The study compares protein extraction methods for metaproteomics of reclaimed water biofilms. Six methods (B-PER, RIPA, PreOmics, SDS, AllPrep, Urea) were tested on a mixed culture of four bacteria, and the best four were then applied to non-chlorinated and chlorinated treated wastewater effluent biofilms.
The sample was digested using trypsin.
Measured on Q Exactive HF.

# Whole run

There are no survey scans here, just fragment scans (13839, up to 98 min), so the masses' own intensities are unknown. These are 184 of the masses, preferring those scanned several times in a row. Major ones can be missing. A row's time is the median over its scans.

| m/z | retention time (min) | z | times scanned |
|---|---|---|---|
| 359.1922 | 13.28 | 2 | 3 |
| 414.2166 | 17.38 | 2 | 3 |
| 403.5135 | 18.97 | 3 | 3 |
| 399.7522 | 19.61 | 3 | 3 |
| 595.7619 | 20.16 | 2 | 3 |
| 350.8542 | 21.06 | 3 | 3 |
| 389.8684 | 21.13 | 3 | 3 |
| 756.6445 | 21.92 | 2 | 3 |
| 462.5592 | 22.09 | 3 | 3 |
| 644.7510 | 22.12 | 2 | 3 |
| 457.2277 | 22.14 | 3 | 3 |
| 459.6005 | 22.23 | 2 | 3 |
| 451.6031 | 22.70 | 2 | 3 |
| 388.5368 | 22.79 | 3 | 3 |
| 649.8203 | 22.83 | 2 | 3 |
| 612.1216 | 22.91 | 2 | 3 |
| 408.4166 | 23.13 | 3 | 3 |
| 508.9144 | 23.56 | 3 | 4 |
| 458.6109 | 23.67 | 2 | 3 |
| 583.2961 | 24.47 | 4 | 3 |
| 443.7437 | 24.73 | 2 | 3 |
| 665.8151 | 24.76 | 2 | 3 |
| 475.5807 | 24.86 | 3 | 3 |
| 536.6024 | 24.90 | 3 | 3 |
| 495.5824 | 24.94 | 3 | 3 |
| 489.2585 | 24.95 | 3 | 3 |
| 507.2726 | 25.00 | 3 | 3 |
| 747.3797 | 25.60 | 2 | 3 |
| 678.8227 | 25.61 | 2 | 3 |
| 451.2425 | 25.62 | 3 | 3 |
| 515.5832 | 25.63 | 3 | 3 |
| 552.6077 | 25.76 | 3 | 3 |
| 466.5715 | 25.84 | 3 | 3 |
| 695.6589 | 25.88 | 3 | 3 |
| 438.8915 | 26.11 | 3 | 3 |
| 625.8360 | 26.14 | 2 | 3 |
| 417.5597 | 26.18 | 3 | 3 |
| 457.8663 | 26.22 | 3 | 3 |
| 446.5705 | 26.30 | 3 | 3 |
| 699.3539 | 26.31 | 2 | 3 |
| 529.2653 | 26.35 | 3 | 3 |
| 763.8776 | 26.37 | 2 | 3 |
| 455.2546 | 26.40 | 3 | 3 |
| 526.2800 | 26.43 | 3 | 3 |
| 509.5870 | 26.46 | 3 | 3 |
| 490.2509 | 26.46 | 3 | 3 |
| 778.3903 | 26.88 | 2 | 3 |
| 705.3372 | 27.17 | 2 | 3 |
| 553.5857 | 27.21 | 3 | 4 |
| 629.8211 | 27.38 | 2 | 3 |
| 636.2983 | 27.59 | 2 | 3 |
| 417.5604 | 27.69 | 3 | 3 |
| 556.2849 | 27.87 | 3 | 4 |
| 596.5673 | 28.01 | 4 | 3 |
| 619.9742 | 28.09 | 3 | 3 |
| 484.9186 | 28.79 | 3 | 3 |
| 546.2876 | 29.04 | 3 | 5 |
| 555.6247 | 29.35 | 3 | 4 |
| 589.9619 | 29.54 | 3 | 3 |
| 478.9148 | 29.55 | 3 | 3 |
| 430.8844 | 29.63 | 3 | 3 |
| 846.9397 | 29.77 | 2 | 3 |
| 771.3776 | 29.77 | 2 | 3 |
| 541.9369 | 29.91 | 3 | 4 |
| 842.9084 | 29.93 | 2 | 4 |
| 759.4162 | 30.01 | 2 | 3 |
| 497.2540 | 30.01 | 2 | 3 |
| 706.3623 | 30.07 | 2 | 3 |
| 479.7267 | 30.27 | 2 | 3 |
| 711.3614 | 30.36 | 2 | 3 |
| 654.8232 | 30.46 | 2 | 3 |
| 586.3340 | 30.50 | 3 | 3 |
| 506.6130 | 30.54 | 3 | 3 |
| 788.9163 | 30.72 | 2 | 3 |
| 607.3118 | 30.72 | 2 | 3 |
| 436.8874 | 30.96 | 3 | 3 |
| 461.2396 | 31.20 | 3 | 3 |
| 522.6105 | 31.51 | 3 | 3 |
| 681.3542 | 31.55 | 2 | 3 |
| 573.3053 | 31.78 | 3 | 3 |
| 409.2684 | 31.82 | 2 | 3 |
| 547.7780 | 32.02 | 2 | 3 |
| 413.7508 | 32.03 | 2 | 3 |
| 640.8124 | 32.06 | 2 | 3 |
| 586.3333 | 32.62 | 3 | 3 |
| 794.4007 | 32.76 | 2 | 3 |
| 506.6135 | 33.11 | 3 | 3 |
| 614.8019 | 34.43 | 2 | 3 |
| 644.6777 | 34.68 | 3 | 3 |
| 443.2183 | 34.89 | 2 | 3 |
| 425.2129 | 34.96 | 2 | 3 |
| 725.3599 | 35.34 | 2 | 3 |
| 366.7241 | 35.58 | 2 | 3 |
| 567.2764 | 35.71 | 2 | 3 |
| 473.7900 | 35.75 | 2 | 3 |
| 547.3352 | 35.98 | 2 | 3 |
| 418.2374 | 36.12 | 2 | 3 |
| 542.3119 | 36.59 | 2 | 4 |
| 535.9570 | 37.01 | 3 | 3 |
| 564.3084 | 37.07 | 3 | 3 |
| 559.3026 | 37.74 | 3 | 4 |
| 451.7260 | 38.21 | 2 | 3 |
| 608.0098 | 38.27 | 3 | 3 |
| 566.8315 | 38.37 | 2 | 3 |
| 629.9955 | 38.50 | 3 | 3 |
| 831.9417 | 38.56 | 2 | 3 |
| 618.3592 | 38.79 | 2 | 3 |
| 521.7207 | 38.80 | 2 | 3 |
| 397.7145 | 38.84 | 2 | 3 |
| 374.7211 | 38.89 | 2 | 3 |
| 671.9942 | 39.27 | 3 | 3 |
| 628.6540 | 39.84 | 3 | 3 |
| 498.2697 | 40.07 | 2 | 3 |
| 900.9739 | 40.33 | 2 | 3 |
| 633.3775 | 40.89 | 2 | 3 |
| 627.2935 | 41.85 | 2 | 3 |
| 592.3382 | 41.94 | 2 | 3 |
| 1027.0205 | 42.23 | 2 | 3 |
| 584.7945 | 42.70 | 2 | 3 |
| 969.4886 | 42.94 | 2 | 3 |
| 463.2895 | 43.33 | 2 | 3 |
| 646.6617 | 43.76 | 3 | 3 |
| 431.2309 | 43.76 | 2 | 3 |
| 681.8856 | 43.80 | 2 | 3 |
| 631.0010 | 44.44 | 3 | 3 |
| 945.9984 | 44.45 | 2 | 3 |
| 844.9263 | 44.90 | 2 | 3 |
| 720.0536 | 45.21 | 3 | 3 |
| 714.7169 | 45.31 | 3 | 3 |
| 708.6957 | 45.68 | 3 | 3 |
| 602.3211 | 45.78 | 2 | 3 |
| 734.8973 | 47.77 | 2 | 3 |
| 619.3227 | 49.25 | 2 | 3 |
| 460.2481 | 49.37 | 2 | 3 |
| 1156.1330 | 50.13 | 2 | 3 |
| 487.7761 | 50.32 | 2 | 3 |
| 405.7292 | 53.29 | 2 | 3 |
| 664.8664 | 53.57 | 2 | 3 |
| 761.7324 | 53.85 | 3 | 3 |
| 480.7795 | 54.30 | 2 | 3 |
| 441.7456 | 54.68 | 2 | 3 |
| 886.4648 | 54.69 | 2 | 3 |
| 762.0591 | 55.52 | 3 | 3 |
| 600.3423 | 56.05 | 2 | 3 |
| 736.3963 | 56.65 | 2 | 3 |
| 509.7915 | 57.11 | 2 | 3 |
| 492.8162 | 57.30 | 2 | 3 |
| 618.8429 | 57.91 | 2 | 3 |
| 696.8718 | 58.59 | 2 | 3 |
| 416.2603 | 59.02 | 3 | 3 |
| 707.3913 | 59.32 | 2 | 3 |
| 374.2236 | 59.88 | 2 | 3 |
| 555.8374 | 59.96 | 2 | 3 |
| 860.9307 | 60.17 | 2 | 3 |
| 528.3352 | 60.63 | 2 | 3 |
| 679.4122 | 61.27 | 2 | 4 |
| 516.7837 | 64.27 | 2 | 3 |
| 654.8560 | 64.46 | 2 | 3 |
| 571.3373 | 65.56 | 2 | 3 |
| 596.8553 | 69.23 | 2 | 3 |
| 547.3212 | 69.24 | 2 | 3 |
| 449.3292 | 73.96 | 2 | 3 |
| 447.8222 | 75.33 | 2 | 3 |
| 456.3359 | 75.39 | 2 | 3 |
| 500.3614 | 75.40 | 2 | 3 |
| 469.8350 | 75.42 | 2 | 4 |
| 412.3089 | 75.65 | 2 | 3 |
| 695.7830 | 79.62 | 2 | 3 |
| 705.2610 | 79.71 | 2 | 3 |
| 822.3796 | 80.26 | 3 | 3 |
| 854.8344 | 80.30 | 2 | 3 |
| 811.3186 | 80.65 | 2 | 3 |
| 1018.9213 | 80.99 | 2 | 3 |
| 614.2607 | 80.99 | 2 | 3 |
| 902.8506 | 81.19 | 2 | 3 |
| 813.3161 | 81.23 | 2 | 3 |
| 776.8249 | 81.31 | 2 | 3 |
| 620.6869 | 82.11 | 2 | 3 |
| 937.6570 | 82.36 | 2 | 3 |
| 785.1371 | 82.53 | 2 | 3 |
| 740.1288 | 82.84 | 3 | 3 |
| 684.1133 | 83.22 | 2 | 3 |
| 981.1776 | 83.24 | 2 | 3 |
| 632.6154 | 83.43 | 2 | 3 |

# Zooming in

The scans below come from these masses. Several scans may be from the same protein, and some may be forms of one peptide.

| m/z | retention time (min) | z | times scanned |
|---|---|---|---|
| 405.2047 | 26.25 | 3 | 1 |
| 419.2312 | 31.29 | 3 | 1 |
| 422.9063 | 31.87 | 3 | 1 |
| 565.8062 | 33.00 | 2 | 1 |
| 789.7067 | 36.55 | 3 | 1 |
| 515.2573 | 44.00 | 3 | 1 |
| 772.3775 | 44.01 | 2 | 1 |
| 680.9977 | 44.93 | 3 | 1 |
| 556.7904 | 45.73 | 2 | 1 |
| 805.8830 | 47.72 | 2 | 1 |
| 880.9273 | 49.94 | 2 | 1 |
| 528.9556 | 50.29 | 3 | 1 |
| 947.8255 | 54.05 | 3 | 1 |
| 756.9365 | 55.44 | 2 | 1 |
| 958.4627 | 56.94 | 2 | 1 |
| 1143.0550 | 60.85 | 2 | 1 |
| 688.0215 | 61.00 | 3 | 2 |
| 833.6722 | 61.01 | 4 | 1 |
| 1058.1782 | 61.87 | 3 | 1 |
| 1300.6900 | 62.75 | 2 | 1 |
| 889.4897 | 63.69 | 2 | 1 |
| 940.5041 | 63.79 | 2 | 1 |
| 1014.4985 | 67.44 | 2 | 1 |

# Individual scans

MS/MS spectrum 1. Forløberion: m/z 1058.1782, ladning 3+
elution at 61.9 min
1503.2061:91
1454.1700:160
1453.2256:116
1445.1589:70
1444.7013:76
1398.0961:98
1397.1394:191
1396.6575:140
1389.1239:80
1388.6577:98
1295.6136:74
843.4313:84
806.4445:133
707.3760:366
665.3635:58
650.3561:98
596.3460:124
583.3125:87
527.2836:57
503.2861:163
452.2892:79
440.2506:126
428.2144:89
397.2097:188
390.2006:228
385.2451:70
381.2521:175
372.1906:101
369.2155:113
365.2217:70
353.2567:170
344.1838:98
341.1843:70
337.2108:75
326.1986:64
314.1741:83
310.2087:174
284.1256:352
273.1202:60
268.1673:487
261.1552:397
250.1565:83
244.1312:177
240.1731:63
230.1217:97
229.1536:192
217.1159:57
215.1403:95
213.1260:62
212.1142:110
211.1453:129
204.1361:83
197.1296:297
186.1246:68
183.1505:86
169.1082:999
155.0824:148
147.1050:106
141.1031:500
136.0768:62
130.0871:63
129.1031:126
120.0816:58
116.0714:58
Identified fragments: y5 (650.36), y6 (707.38), b2 (261.16), b3 (390.20), y3-17^2 (217.12), b3-18 (372.19), imm. F (120.08), imm. Y (136.08)
Proposed sequence: LFEYIYM[Oxidation]NYEFFSVMLSDRGLSQFR at M+1
Chance of being right: 0.30
Other candidates: nothing close

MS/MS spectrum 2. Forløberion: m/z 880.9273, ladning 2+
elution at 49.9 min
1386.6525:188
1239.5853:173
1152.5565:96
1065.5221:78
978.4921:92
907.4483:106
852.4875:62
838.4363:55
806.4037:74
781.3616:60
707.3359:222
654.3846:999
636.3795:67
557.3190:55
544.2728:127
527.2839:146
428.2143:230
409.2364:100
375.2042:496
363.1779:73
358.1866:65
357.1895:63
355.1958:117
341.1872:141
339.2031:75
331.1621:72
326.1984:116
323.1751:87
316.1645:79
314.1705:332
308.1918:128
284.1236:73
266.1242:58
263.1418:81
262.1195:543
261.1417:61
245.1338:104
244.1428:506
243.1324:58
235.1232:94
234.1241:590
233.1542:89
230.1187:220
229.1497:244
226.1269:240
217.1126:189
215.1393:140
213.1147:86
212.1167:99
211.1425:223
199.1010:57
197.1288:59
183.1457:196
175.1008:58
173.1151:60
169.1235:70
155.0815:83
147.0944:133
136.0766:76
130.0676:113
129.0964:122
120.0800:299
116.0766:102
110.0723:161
Identified fragments: y5 (544.27), y6 (707.34), y7 (806.40), y8 (907.45), y9 (978.49), y10 (1065.52), y11 (1152.56), y12 (1239.59), y13 (1386.65), b2 (262.12), b3 (375.20), y3-17 (355.20), b3-18 (357.19), a2 (234.12), imm. F (120.08), imm. Y (136.08)
Proposed sequence: NFIFSSSATVYGDQPK
Chance of being right: 0.99
Other candidates: nothing close
From: UDP-glucose 4-epimerase (galE, P09147, Escherichia coli)

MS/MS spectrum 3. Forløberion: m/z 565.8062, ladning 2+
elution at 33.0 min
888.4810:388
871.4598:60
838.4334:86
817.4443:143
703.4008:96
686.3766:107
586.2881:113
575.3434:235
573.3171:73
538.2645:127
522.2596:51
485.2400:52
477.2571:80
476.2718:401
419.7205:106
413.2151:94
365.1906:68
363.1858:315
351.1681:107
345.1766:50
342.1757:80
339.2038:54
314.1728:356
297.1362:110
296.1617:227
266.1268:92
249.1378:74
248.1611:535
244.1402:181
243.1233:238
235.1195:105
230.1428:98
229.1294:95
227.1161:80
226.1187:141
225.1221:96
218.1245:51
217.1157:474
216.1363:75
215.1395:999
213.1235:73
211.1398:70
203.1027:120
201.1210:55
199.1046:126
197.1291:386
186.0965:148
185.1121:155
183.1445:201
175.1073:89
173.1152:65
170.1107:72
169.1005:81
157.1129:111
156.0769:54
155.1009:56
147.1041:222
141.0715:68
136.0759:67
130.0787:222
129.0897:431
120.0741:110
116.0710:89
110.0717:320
Identified fragments: y2 (248.16), y3 (363.19), y4 (476.27), y5 (575.34), y6 (703.40), y7 (817.44), y8 (888.48), b3 (314.17), y3-18 (345.18), y6-17 (686.38), y8-17 (871.46), b2-18 (225.12), b3-18 (296.16), b5-18 (538.26), a2 (215.14), internal NQV (342.18), internal ANQV (413.22)
Proposed sequence: EIANQVLDTK
Chance of being right: 0.99
Other candidates: nothing close
From: Elongation factor Ts (tsf, P64054, Staphylococcus aureus)

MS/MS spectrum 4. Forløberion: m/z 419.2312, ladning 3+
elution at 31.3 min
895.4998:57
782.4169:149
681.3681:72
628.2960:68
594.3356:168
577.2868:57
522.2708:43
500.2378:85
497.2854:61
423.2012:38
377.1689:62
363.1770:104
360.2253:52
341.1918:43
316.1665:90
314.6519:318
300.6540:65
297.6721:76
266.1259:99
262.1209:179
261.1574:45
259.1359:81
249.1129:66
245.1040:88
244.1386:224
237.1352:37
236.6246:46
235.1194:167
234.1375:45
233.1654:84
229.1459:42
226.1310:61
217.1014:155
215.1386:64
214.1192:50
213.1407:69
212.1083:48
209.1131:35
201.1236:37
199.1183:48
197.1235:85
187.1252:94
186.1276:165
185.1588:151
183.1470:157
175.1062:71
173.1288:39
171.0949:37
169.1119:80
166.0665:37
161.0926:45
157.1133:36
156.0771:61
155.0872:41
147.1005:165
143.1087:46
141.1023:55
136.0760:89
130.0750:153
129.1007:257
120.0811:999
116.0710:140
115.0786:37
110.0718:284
Identified fragments: y2 (261.16), y3 (360.23), y4 (497.29), y5 (594.34), y5^2 (297.67), y6 (681.37), y6^2 (341.19), y7 (782.42), y8 (895.50), b2 (262.12), internal TSPH (423.20), imm. H (110.07), imm. F (120.08)
Proposed sequence: FNVLTSPHVNK
Chance of being right: 0.99
Other candidates: nothing close
From: Small ribosomal subunit protein uS10 (rpsJ, S7WKQ2, Acinetobacter junii)

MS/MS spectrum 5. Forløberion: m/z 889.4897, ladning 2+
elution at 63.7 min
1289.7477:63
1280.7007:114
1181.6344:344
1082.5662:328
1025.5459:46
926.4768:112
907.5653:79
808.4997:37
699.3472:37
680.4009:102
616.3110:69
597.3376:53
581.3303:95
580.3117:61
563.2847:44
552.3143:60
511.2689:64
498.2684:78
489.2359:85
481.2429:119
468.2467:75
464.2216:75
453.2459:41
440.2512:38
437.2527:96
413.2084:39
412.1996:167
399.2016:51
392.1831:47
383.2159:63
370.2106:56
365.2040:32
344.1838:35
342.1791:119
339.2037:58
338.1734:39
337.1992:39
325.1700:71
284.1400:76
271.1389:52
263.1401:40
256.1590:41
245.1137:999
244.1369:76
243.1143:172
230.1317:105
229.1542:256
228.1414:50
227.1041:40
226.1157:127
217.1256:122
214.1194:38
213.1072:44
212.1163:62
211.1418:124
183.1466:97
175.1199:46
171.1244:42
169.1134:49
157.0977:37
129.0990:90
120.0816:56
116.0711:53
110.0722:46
Identified fragments: y1 (175.12), y3 (437.25), y5 (699.35), y7 (926.48), y8 (1025.55), y9 (1082.57), y10 (1181.63), y11 (1280.70), b2 (157.10), b4 (370.21), b5 (498.27), b6 (597.34), b5-17 (481.24), b6-17 (580.31), internal GVN (271.14), internal VNQ (342.18), internal GVNQ (399.20), imm. F (120.08)
Proposed sequence: VGVNQVVGVNLFDVYR
Chance of being right: 0.90
Other candidates: nothing close
From: Phenylalanine--tRNA ligase beta subunit (pheT, Q8XE32, Escherichia coli)

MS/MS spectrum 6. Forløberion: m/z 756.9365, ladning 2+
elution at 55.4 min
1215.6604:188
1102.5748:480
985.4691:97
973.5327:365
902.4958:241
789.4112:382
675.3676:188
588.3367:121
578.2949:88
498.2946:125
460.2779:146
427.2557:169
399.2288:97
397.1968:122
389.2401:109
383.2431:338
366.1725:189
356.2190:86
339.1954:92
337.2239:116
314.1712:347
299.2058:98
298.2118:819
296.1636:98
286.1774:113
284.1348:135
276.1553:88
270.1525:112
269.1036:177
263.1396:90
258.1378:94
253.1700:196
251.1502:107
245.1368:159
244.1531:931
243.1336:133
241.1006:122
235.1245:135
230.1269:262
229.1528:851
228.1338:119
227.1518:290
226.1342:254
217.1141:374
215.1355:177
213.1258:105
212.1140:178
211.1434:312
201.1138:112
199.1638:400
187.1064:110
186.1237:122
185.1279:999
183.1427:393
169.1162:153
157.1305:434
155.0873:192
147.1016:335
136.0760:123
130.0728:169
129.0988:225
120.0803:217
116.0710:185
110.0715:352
Identified fragments: y2 (276.16), y3 (389.24), y4 (460.28), y6 (588.34), y7 (675.37), y8 (789.41), y9 (902.50), y10 (973.53), y11 (1102.57), y12 (1215.66), b2 (185.13), b3 (298.21), internal IEA-18 (296.16), internal IEA (314.17), internal LIE (356.22), internal LIEA (427.26)
Proposed sequence: ALLIEAINSGAALEK
Chance of being right: 0.99
Other candidates: nothing close
From: Pyrimidine-nucleoside phosphorylase (pdp, Q99SC3, Staphylococcus aureus)

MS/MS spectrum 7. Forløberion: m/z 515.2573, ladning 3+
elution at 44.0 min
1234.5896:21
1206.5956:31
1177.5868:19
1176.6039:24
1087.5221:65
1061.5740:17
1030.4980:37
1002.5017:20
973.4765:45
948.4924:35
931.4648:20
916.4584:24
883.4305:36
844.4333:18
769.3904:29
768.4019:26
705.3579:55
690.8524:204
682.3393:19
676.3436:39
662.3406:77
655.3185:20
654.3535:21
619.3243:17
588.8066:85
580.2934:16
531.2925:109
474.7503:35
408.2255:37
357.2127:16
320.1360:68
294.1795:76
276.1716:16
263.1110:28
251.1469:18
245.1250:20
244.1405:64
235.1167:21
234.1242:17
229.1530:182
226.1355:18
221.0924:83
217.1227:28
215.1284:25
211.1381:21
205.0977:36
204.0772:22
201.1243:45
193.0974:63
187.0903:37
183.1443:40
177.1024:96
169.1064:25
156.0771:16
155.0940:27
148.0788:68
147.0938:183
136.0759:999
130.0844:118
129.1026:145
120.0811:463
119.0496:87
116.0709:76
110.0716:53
Identified fragments: y2 (294.18), y3 (408.23), y6 (705.36), y8 (948.49), y8^2 (474.75), y9 (1061.57), y9^2 (531.29), y10 (1176.60), y10^2 (588.81), y11^2 (662.34), y12^2 (690.85), b2 (221.09), y1-18 (129.10), y1-17 (130.08), y2-18 (276.17), y7-17 (844.43), y8-17 (931.46), y10-17^2 (580.29), y12-17^2 (682.34), a2 (193.10), internal GF-28 (177.10), internal LS (201.12), internal GF (205.10), internal SR (244.14), imm. F (120.08), imm. Y (136.08)
Proposed sequence: YGFDLSRPAENFK
Chance of being right: 0.99
Other candidates: nothing close
From: Formate acetyltransferase (pflB, Q99WZ7, Staphylococcus aureus)

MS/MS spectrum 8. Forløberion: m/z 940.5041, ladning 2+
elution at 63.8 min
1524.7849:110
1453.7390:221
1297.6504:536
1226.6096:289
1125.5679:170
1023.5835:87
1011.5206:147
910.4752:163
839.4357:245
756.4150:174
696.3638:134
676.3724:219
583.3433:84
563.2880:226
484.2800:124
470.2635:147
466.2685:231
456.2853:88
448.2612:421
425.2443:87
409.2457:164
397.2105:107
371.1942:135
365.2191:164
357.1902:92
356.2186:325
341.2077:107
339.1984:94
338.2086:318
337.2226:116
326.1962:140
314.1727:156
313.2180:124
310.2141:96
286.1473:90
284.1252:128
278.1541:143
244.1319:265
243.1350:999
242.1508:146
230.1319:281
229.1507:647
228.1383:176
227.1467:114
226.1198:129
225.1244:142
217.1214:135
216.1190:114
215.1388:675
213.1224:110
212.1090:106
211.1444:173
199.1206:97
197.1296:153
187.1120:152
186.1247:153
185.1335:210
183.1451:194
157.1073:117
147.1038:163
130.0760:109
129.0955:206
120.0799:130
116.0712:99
Identified fragments: y2 (278.15), y4 (448.26), y5 (563.29), y6 (676.37), y7 (839.44), y8 (910.48), y9 (1011.52), y10 (1125.57), y11 (1226.61), y12 (1297.65), y14 (1453.74), y15 (1524.78), b2 (243.14), b3 (356.22), b5 (484.28), b6 (583.34), b2-18 (225.12), b3-18 (338.21), b4-18 (409.25), b5-18 (466.27), a2 (215.14), a5 (456.29), internal LAG (242.15)
Proposed sequence: ELLAGVATNTAYLDGLMK
Chance of being right: 0.90
Other candidates: nothing close
From: Transcription antitermination protein NusB (nusB, P0A782, Escherichia coli)

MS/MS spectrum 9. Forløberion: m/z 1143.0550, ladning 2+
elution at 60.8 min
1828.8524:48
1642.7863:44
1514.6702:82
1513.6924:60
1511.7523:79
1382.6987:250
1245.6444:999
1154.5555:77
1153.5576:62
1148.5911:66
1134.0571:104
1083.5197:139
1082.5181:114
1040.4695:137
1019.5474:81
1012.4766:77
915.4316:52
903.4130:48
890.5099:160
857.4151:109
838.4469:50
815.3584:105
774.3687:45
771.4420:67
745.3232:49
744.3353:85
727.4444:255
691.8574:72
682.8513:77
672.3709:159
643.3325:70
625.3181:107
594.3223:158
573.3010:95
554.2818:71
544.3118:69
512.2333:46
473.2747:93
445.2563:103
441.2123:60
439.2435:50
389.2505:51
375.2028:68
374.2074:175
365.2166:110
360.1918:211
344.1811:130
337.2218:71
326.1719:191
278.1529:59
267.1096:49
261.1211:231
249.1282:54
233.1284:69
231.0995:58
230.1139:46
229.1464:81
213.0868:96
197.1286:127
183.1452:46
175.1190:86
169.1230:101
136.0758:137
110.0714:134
Identified fragments: y1 (175.12), y3 (389.25), y6 (727.44), y7 (890.51), y8 (1019.55), y9 (1148.59), y10 (1245.64), y11 (1382.70), y11^2 (691.86), y12 (1511.75), y13 (1642.79), y14^2 (857.42), y15 (1828.85), b2 (231.10), b3 (344.18), b6 (643.33), b7 (774.37), b8 (903.41), b9 (1040.47), y11-18^2 (682.85), b2-18 (213.09), b3-18 (326.17), b5-18 (554.28), b6-18 (625.32), a9 (1012.48), precursor-18^2 (1134.06), internal YP-28 (233.13), internal YP (261.12), internal EH (267.11), imm. H (110.07), imm. Y (136.08)
Proposed sequence: ETLIDAMEHPEEYPQLTIR
Chance of being right: 0.99
Other candidates: nothing close
From: Formate acetyltransferase (pflB, Q99WZ7, Staphylococcus aureus)

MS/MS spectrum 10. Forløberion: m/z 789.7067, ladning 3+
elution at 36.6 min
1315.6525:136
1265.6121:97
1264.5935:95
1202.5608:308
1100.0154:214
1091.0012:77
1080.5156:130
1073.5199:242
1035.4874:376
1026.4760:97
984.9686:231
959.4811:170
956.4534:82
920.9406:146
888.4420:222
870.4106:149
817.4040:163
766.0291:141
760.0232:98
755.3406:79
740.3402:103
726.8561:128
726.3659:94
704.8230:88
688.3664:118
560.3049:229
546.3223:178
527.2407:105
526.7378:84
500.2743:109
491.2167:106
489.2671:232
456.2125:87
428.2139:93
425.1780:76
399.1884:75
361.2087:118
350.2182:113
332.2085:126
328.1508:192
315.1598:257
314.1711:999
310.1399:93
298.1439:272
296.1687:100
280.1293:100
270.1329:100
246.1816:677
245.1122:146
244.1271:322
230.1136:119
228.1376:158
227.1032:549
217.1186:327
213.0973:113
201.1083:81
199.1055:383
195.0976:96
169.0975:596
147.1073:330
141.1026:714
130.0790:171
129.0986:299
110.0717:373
Identified fragments: y2 (246.18), y3 (361.21), y5 (489.27), y6 (560.30), y7 (688.37), y8 (817.40), y9 (888.44), y10 (959.48), y11 (1073.52), y12 (1202.56), y13 (1315.65), y14^2 (726.86), y17^2 (870.41), y18^2 (920.94), y19^2 (956.45), y20^2 (984.97), y21^2 (1035.49), y22^2 (1100.02), y23^3 (766.03), b2 (169.10), b3 (298.14), b4 (399.19), b5 (456.21), b6 (527.24), b11^2 (526.74), b14^2 (704.82), b15^2 (740.34), y21-18^2 (1026.48), y22-18^2 (1091.00), b3-18 (280.13), a2 (141.10), a5 (428.21), internal PE (227.10), internal TGA (230.11), internal PET-18 (310.14), internal PET (328.15), internal TGEH (425.18), imm. H (110.07)
Proposed sequence: APETGATTGEHLENAAEQAGADVK
Chance of being right: 0.99
Other candidates: nothing close
From: Uncharacterized protein (KTH64_14060, A0A2R4UQ53, Acinetobacter junii)

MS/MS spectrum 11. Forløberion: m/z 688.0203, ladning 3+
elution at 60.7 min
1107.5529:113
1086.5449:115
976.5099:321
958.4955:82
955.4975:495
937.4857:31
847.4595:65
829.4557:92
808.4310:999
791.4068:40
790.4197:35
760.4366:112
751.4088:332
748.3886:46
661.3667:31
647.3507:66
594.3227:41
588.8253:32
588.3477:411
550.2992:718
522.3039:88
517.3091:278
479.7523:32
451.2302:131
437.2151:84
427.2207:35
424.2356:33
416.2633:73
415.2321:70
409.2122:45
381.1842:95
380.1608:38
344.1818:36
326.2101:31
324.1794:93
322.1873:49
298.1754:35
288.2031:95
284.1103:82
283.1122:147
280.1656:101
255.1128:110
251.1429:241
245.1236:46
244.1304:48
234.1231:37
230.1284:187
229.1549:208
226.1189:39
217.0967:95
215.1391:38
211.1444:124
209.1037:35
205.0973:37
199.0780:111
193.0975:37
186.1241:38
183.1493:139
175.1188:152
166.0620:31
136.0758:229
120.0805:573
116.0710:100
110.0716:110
Identified fragments: y1 (175.12), y2 (288.20), y3 (416.26), y4 (517.31), y5 (588.35), y6 (751.41), y7 (808.43), y8 (955.50), y9 (1086.54), b3 (322.19), b4 (451.23), b4^2 (226.12), b5 (550.30), b6 (647.35), b6^2 (324.18), b7 (760.44), b8 (847.46), b8^2 (424.24), b9 (976.51), b10 (1107.55), y7-18 (790.42), y7-17 (791.41), y8-18 (937.49), b8-18 (829.46), b8-18^2 (415.23), b9-18 (958.50), b9-18^2 (479.75), a5 (522.30), internal PL-28 (183.15), internal FG (205.10), internal HA (209.10), internal PL (211.14), internal PLS-18 (280.17), internal PLS (298.18), internal PLSE (427.22), internal HAEV (437.22), imm. H (110.07), imm. F (120.08), imm. Y (136.08)
Proposed sequence: IHAEVPLSEMFGYATQLR
Chance of being right: 0.99
Other candidates: nothing close
From: Elongation factor G (fusA, P0A6N0, Escherichia coli)

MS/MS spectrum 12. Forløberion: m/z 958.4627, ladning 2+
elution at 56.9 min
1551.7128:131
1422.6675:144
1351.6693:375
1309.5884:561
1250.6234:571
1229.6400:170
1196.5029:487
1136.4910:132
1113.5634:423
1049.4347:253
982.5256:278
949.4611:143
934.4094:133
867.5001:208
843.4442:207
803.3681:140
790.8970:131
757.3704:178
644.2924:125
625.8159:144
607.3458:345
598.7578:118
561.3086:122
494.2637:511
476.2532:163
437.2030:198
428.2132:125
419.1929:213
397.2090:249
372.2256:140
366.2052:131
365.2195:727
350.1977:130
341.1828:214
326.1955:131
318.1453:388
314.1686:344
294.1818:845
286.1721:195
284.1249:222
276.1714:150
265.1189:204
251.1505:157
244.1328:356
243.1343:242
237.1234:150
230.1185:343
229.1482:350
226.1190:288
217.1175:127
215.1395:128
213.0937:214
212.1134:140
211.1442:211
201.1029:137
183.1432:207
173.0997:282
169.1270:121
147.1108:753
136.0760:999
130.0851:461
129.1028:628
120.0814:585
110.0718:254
Identified fragments: y1 (147.11), y2 (294.18), y3 (365.22), y4 (494.26), y5 (607.35), y7 (867.50), y8 (982.53), y9 (1113.56), y10 (1250.62), y10^2 (625.82), y11 (1351.67), y13^2 (790.90), b4 (437.20), b7 (803.37), b8 (934.41), b9 (1049.43), b10 (1196.50), b10^2 (598.76), b11 (1309.59), b12 (1422.67), b13 (1551.71), y1-18 (129.10), y1-17 (130.09), y2-18 (276.17), y4-18 (476.25), b3-18 (318.15), b4-18 (419.19), precursor-18^2 (949.46), internal IE-28 (215.14), internal TY-28 (237.12), internal IE (243.13), internal TY (265.12), internal IEA (314.17), imm. H (110.07), imm. F (120.08), imm. Y (136.08)
Proposed sequence: ATYTQTHMDFIIEAFK
Chance of being right: 0.99
Other candidates: nothing close
From: Tryptophanase (tnaA, Q8XB34, Escherichia coli)

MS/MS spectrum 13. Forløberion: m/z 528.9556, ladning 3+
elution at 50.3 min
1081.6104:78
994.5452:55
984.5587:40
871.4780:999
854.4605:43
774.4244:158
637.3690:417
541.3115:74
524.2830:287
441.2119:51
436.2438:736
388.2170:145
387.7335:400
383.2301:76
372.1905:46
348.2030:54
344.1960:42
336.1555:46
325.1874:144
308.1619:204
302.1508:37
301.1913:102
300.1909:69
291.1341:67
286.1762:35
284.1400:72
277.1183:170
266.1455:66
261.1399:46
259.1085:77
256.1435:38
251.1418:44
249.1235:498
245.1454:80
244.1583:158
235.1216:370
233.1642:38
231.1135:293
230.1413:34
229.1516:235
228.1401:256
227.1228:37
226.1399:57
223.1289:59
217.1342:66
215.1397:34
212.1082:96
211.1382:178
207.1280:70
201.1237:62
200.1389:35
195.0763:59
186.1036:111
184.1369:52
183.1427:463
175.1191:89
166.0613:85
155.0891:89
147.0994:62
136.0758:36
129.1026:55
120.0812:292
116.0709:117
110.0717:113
Identified fragments: y1 (175.12), y4 (524.28), y5 (637.37), y6 (774.42), y7 (871.48), y7^2 (436.24), y8 (984.56), y9 (1081.61), y9^2 (541.31), b2 (277.12), b2-18 (259.11), b3-18 (372.19), a2 (249.12), internal IS (201.12), internal INP (325.19), internal LPH (348.20), imm. H (110.07), imm. F (120.08), imm. Y (136.08)
Proposed sequence: EFINPLPHISYVR
Chance of being right: 0.99
Other candidates: nothing close
From: Probable malate:quinone oxidoreductase 2 (mqo2, P65424, Staphylococcus aureus)

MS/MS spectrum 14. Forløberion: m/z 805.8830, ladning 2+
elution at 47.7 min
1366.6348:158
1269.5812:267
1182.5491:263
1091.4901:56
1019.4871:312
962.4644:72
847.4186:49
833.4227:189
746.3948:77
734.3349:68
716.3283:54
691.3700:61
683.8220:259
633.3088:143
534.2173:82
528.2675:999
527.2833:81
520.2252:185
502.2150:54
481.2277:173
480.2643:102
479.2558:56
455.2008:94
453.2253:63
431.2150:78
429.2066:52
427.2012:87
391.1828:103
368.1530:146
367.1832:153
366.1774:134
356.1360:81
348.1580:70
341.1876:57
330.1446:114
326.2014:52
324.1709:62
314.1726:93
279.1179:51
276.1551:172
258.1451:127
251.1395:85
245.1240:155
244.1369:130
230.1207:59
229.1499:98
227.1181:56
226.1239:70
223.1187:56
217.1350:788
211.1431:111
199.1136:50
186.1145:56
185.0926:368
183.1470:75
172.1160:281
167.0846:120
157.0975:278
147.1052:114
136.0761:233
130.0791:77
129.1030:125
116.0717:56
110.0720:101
Identified fragments: y2 (276.16), y3 (391.18), y4 (520.23), y5 (633.31), y6 (746.39), y7 (833.42), y8 (962.46), y9 (1019.49), y10 (1182.55), y11 (1269.58), y12 (1366.63), y12^2 (683.82), y1-18 (129.10), y2-18 (258.15), y4-18 (502.22), b2-18 (227.12), b3-18 (324.17), a2 (217.14), internal PSYGE (534.22), imm. Y (136.08)
Proposed sequence: MIPSYGESLIEDEK
Chance of being right: 0.99
Other candidates: nothing close
From: Probable malate:quinone oxidoreductase 2 (mqo2, P65424, Staphylococcus aureus)

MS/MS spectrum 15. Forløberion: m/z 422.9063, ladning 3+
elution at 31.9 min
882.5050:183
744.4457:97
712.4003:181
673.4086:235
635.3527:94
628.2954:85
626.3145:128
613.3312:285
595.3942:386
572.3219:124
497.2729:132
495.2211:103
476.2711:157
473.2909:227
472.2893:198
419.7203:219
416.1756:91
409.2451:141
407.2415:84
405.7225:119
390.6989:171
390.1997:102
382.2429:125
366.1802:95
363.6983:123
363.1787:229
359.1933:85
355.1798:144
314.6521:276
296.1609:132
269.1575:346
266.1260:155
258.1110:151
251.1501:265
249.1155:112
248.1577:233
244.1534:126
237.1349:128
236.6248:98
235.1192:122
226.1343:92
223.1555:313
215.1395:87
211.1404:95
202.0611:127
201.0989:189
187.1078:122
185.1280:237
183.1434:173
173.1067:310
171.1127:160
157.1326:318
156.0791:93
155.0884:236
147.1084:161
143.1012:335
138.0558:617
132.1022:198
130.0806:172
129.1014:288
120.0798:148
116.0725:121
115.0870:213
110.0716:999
Identified fragments: y2 (248.16), y4 (476.27), y5 (613.33), y6 (712.40), y8 (882.51), b2 (185.13), y1-18 (129.10), y2-17^2 (116.07), y3-18 (359.19), y9-18^2 (497.27), a2 (157.13), internal HVE (366.18), internal GLVH (407.24), imm. H (110.07)
Proposed sequence: IAAEGLVHVETK
Chance of being right: 0.99
Other candidates: nothing close
From: Elongation factor Ts (tsf, P64054, Staphylococcus aureus)

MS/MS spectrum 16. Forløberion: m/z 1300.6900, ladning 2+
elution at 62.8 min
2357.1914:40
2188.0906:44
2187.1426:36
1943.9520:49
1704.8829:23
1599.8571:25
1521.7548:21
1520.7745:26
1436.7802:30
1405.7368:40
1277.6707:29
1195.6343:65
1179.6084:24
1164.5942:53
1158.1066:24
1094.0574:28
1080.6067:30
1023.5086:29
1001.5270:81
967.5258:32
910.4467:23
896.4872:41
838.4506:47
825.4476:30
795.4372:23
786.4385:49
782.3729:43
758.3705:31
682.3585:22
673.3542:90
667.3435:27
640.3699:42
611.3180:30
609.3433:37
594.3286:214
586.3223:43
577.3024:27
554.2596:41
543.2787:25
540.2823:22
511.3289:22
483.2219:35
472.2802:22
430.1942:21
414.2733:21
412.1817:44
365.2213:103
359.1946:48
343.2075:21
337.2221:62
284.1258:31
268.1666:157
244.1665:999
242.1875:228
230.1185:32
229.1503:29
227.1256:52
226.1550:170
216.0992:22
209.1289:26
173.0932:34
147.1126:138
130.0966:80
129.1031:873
Identified fragments: y1 (147.11), y2 (244.17), y3 (359.19), y4 (472.28), y5 (586.32), y6 (673.35), y7 (786.44), y9 (1001.53), y10 (1164.59), y11 (1277.67), y12 (1405.74), y13 (1520.77), y15 (1704.88), y20^2 (1094.06), y21^2 (1158.11), b2 (173.09), b4 (414.27), b5 (511.33), b6 (640.37), b8 (825.45), b9 (896.49), b10 (967.53), b11 (1080.61), b12 (1195.63), b14 (1436.78), b15 (1599.86), b22 (2357.19), y1-18 (129.10), y2-18 (226.16), y18-17 (1943.95), b3-18 (268.17), internal SQ (216.10), internal LK (242.19), internal PEG (284.13), internal PEGQ (412.18), internal SNLD (430.19), internal PEGQA (483.22), internal PEGQAA (554.26)
Proposed sequence: ATLKPEGQAALDQLYSQLSNLDPK
Chance of being right: 0.99
Other candidates: nothing close
From: Outer membrane protein A (ompA, P0A911, Escherichia coli)

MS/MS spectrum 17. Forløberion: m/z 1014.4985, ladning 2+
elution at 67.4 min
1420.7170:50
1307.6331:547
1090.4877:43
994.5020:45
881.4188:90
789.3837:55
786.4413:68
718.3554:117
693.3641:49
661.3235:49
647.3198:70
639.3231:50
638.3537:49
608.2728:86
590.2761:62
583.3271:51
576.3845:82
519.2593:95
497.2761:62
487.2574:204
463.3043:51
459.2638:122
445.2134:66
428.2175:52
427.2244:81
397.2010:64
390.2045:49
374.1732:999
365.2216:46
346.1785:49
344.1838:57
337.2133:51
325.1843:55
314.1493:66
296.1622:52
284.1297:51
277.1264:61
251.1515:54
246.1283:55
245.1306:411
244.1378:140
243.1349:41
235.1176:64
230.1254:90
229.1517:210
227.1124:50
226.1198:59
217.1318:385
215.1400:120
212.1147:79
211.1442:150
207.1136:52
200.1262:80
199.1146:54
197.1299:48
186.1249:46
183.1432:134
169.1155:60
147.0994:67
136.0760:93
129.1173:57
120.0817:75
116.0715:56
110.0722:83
Identified fragments: y4 (519.26), y5 (647.32), y6 (718.36), y7 (881.42), y8 (994.50), y11 (1307.63), y12 (1420.72), b5 (608.27), b3-18 (314.15), a2 (207.11), internal PFE (374.17), internal FEI (390.20), internal APFE (445.21), internal PFEI (487.26), internal PSEIYA (661.32), imm. F (120.08), imm. Y (136.08)
Proposed sequence: YAPFEIPSEIYAQWDAK
Chance of being right: 0.90
Other candidates: nothing close
From: Transketolase 1 (tktA, P27302, Escherichia coli)

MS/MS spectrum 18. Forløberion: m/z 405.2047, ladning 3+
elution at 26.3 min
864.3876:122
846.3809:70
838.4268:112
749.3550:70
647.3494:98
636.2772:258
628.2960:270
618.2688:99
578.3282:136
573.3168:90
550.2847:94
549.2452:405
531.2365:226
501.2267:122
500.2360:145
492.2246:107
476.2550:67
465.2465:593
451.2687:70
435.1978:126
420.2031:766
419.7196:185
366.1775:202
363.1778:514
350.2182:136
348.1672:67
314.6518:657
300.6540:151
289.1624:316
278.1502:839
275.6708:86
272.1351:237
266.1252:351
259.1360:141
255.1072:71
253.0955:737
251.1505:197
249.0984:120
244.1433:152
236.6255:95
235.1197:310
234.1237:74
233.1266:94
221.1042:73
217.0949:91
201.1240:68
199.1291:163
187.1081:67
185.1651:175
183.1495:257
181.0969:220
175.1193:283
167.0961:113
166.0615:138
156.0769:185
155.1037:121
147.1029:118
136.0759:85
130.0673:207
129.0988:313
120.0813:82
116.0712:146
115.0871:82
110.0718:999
Identified fragments: y1 (175.12), y2 (289.16), y3 (420.20), y4 (549.25), y5 (636.28), y6 (749.36), y7 (864.39), y8^2 (501.23), b3 (350.22), b4 (465.25), b4^2 (233.13), b5 (578.33), y2-17 (272.14), y4-18 (531.24), y5-18 (618.27), y6-18^2 (366.18), y7-18 (846.38), y8-18^2 (492.22), b6-18 (647.35), a2 (185.17), internal IS (201.12), internal IH (251.15), internal HD (253.10), imm. H (110.07)
Proposed sequence: VIHDISEMNR
Chance of being right: 0.99
Other candidates: nothing close
From: Phosphoenolpyruvate synthase (ppsA, P23538, Escherichia coli)

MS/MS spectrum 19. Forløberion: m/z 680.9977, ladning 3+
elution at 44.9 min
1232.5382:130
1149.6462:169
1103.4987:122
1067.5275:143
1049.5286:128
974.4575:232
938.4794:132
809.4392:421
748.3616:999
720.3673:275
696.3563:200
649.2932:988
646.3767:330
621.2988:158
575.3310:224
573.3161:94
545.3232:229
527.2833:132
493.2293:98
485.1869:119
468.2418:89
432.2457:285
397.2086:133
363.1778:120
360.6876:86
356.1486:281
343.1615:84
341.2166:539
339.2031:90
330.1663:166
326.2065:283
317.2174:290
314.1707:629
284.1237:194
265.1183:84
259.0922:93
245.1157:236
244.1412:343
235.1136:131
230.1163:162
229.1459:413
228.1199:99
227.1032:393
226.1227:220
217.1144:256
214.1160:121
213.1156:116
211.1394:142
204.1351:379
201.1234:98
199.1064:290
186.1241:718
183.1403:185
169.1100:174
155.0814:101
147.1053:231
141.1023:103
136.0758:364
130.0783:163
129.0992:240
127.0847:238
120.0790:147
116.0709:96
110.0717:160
Identified fragments: y2 (204.14), y3 (317.22), y4 (432.25), y5 (545.32), y6 (646.38), y7 (809.44), y8 (938.48), y9 (1067.53), b5 (649.29), b6 (748.36), b8 (974.46), b9 (1103.50), b10 (1232.54), y2-18 (186.12), a5 (621.30), a6 (720.37), internal TID (330.17), internal PEEE (485.19), internal YTID (493.23), imm. F (120.08), imm. Y (136.08)
Proposed sequence: SFREEVPEEEYTIDIGK
Chance of being right: 0.99
Other candidates: nothing close
From: Pyruvate dehydrogenase E1 component subunit beta (pdhB, P0A0A3, Staphylococcus aureus)

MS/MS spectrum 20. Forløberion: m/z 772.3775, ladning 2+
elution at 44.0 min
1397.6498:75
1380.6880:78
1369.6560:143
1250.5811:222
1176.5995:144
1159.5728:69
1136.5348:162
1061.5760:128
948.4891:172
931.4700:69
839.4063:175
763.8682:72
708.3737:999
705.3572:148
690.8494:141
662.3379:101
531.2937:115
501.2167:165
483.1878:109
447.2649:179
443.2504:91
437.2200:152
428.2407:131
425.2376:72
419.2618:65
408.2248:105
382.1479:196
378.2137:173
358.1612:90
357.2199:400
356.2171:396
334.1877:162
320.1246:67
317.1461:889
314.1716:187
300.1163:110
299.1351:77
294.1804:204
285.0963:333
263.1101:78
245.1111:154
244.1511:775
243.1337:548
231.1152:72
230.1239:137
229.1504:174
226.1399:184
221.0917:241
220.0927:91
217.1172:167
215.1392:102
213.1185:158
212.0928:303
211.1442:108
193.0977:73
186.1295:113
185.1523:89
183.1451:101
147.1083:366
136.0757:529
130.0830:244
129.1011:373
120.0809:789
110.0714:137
Same neutral mass as scan 7, at another charge and at about the same time. The peaks in common include that scan's y3, y6, y8, y9, y9^2, y10, y11^2 and y12^2.
Identified fragments: y2 (294.18), y3 (408.22), y6 (705.36), y8 (948.49), y9 (1061.58), y9^2 (531.29), y10 (1176.60), y11^2 (662.34), y12 (1380.69), y12^2 (690.85), b2 (221.09), b4 (483.19), b7 (839.41), b10 (1136.53), b11 (1250.58), b12 (1397.65), y1-18 (129.10), y8-17 (931.47), y10-17 (1159.57), a2 (193.10), a12 (1369.66), precursor-17^2 (763.87), internal GFD (320.12), imm. F (120.08), imm. Y (136.08)
Proposed sequence: YGFDLSRPAENFK
Chance of being right: 0.99
Other candidates: nothing close
From: Formate acetyltransferase (pflB, Q99WZ7, Staphylococcus aureus)

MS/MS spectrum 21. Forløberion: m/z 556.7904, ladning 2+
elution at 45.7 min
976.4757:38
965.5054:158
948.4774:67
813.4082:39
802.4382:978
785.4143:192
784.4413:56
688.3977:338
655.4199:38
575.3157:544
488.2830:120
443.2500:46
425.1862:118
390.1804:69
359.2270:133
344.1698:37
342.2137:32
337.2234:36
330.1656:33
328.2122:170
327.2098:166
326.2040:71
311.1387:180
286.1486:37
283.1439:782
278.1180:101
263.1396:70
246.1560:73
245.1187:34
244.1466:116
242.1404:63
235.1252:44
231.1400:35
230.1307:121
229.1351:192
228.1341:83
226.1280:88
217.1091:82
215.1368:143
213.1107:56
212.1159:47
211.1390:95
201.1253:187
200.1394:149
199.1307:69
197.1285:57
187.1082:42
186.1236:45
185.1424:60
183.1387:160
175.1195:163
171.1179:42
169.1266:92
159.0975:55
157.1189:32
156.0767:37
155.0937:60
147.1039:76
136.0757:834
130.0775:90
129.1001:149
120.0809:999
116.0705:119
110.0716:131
Identified fragments: y1 (175.12), y2 (246.16), y4 (488.28), y5 (575.32), y6 (688.40), y7 (802.44), y8 (965.51), b2 (311.14), b3 (425.19), y3-17 (342.21), y7-17 (785.41), y8-17 (948.48), a2 (283.14), internal NL-28 (200.14), internal LS (201.13), internal NL (228.13), internal LSE (330.17), internal LSEI (443.25), imm. F (120.08), imm. Y (136.08)
Proposed sequence: FYNLSEIAR
Chance of being right: 0.99
Other candidates: nothing close
From: Bacterial non-heme ferritin (ftnA, Q99SZ3, Staphylococcus aureus)

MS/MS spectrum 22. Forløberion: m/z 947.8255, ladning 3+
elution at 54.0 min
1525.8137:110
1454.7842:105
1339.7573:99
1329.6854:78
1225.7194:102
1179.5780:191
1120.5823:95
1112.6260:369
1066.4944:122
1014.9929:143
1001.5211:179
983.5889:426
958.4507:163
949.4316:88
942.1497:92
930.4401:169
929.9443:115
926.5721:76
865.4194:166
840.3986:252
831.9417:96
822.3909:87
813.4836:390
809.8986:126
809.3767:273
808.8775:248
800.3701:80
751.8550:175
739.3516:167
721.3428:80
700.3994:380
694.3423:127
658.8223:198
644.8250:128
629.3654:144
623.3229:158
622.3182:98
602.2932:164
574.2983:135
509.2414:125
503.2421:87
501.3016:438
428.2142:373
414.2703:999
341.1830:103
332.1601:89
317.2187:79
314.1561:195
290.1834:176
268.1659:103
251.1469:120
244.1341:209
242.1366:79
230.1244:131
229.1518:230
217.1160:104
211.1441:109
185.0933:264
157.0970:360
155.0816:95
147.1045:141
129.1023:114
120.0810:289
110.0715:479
Identified fragments: y3 (317.22), y4 (414.27), y5 (501.30), y6 (629.37), y7 (700.40), y8 (813.48), y9 (926.57), y10 (983.59), y11 (1112.63), y12 (1225.72), y13 (1339.76), y14 (1454.78), y15 (1525.81), y16^2 (831.94), y21^2 (1120.58), b2 (185.09), b3 (332.16), b7 (602.29), b8 (739.35), b9 (840.40), b11 (1066.49), b12 (1179.58), b13^2 (658.82), b14^2 (694.34), b15^2 (751.86), b16^2 (808.88), b17^2 (865.42), b18^2 (929.94), b19^2 (958.45), b20^2 (1014.99), y1-18 (129.10), b8-18 (721.34), b9-18 (822.39), b16-17^2 (800.37), a2 (157.10), a7 (574.30), precursor-17^3 (942.15), internal PG (155.08), internal PGL (268.17), imm. H (110.07), imm. F (120.08), b16^2 iso1 (809.38), b18^2 iso1 (930.44)
Proposed sequence: SPFGGGVHTPELHADNLEGILAQSPGLK
Chance of being right: 0.99
Other candidates: nothing close
From: Pyruvate dehydrogenase E1 component subunit beta (pdhB, P0A0A3, Staphylococcus aureus)

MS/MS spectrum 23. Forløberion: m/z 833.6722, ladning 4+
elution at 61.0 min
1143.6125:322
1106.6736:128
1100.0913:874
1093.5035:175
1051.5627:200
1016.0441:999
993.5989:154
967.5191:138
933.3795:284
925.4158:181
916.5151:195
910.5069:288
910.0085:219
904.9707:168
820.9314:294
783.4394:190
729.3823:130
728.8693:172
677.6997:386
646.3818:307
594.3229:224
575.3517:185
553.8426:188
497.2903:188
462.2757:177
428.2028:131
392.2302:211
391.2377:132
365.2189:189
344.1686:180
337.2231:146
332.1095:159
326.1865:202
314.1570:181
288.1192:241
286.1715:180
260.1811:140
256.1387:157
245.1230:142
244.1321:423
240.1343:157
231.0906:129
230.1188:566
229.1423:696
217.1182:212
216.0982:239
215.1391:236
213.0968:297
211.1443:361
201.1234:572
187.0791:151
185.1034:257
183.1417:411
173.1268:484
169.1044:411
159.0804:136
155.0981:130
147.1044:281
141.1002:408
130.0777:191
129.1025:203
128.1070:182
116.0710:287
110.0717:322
Identified fragments: y3 (391.24), y4 (462.28), y5 (575.35), y7^2 (392.23), y9 (993.60), y10 (1106.67), y10^2 (553.84), y16^2 (910.01), y17^2 (967.52), y18^2 (1016.04), y18^3 (677.70), y19^2 (1051.56), y20^2 (1100.09), y21^2 (1143.61), b2 (201.12), b9 (933.38), y1-18 (129.10), b3-18 (240.13), a2 (173.13), internal TGE (288.12), internal TDD (332.11), imm. H (110.07), y16^2 iso1 (910.51)
Proposed sequence: VTGETNTDDLSPAPDAWSRPDIPLHALAMLK
Chance of being right: 0.90
Other candidates: nothing close
From: Aconitate hydratase B (acnB, P36683, Escherichia coli)

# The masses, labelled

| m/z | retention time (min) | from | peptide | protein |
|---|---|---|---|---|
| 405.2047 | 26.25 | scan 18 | VIHDISEMNR | ppsA |
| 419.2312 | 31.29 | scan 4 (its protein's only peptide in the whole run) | FNVLTSPHVNK | rpsJ (rests on one peptide) |
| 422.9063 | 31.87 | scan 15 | IAAEGLVHVETK | tsf |
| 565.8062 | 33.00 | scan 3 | EIANQVLDTK | tsf |
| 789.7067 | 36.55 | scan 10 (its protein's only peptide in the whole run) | APETGATTGEHLENAAEQAGADVK | Uncharacterized protein (A0A2R4UQ53) (rests on one peptide) |
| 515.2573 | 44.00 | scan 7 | YGFDLSRPAENFK | pflB |
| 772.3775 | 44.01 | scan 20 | YGFDLSRPAENFK | pflB |
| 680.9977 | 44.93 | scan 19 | SFREEVPEEEYTIDIGK | pdhB |
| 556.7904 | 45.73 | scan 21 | FYNLSEIAR | ftnA |
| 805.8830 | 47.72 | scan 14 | MIPSYGESLIEDEK | mqo2 |
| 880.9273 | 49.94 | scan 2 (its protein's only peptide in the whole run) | NFIFSSSATVYGDQPK | galE (rests on one peptide) |
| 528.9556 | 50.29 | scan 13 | EFINPLPHISYVR | mqo2 |
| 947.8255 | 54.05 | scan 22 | SPFGGGVHTPELHADNLEGILAQSPGLK | pdhB |
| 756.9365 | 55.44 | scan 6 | ALLIEAINSGAALEK | pdp |
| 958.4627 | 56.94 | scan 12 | ATYTQTHMDFIIEAFK | tnaA |
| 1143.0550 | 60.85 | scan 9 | ETLIDAMEHPEEYPQLTIR | pflB |
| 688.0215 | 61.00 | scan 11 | IHAEVPLSEMFGYATQLR | fusA |
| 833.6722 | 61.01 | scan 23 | VTGETNTDDLSPAPDAWSRPDIPLHALAMLK | acnB |
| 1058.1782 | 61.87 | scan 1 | LFEYIYM[Oxidation]NYEFFSVMLSDRGLSQFR at M+1 (only a guess) | - |
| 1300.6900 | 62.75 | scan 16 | ATLKPEGQAALDQLYSQLSNLDPK | ompA |
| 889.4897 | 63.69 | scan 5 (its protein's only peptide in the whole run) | VGVNQVVGVNLFDVYR | pheT (rests on one peptide) |
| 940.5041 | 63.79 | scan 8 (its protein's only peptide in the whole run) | ELLAGVATNTAYLDGLMK | nusB (rests on one peptide) |
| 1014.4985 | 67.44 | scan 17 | YAPFEIPSEIYAQWDAK | tktA |

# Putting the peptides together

- Scans 3 and 15: 2 peptides of Elongation factor Ts (tsf, P64054, Staphylococcus aureus). These scans cover residues 56-67 and 95-104 of its 293 residues.
- Scans 7, 9 and 20: 2 peptides of Formate acetyltransferase (pflB, Q99WZ7, Staphylococcus aureus). These scans cover residues 236-248 and 703-721 of its 749 residues.
- Scans 13 and 14: 2 peptides of Probable malate:quinone oxidoreductase 2 (mqo2, P65424, Staphylococcus aureus). These scans cover residues 108-120 and 465-478 of its 498 residues.
- Scans 19 and 22: 2 peptides of Pyruvate dehydrogenase E1 component subunit beta (pdhB, P0A0A3, Staphylococcus aureus). These scans cover residues 117-144 and 179-195 of its 325 residues.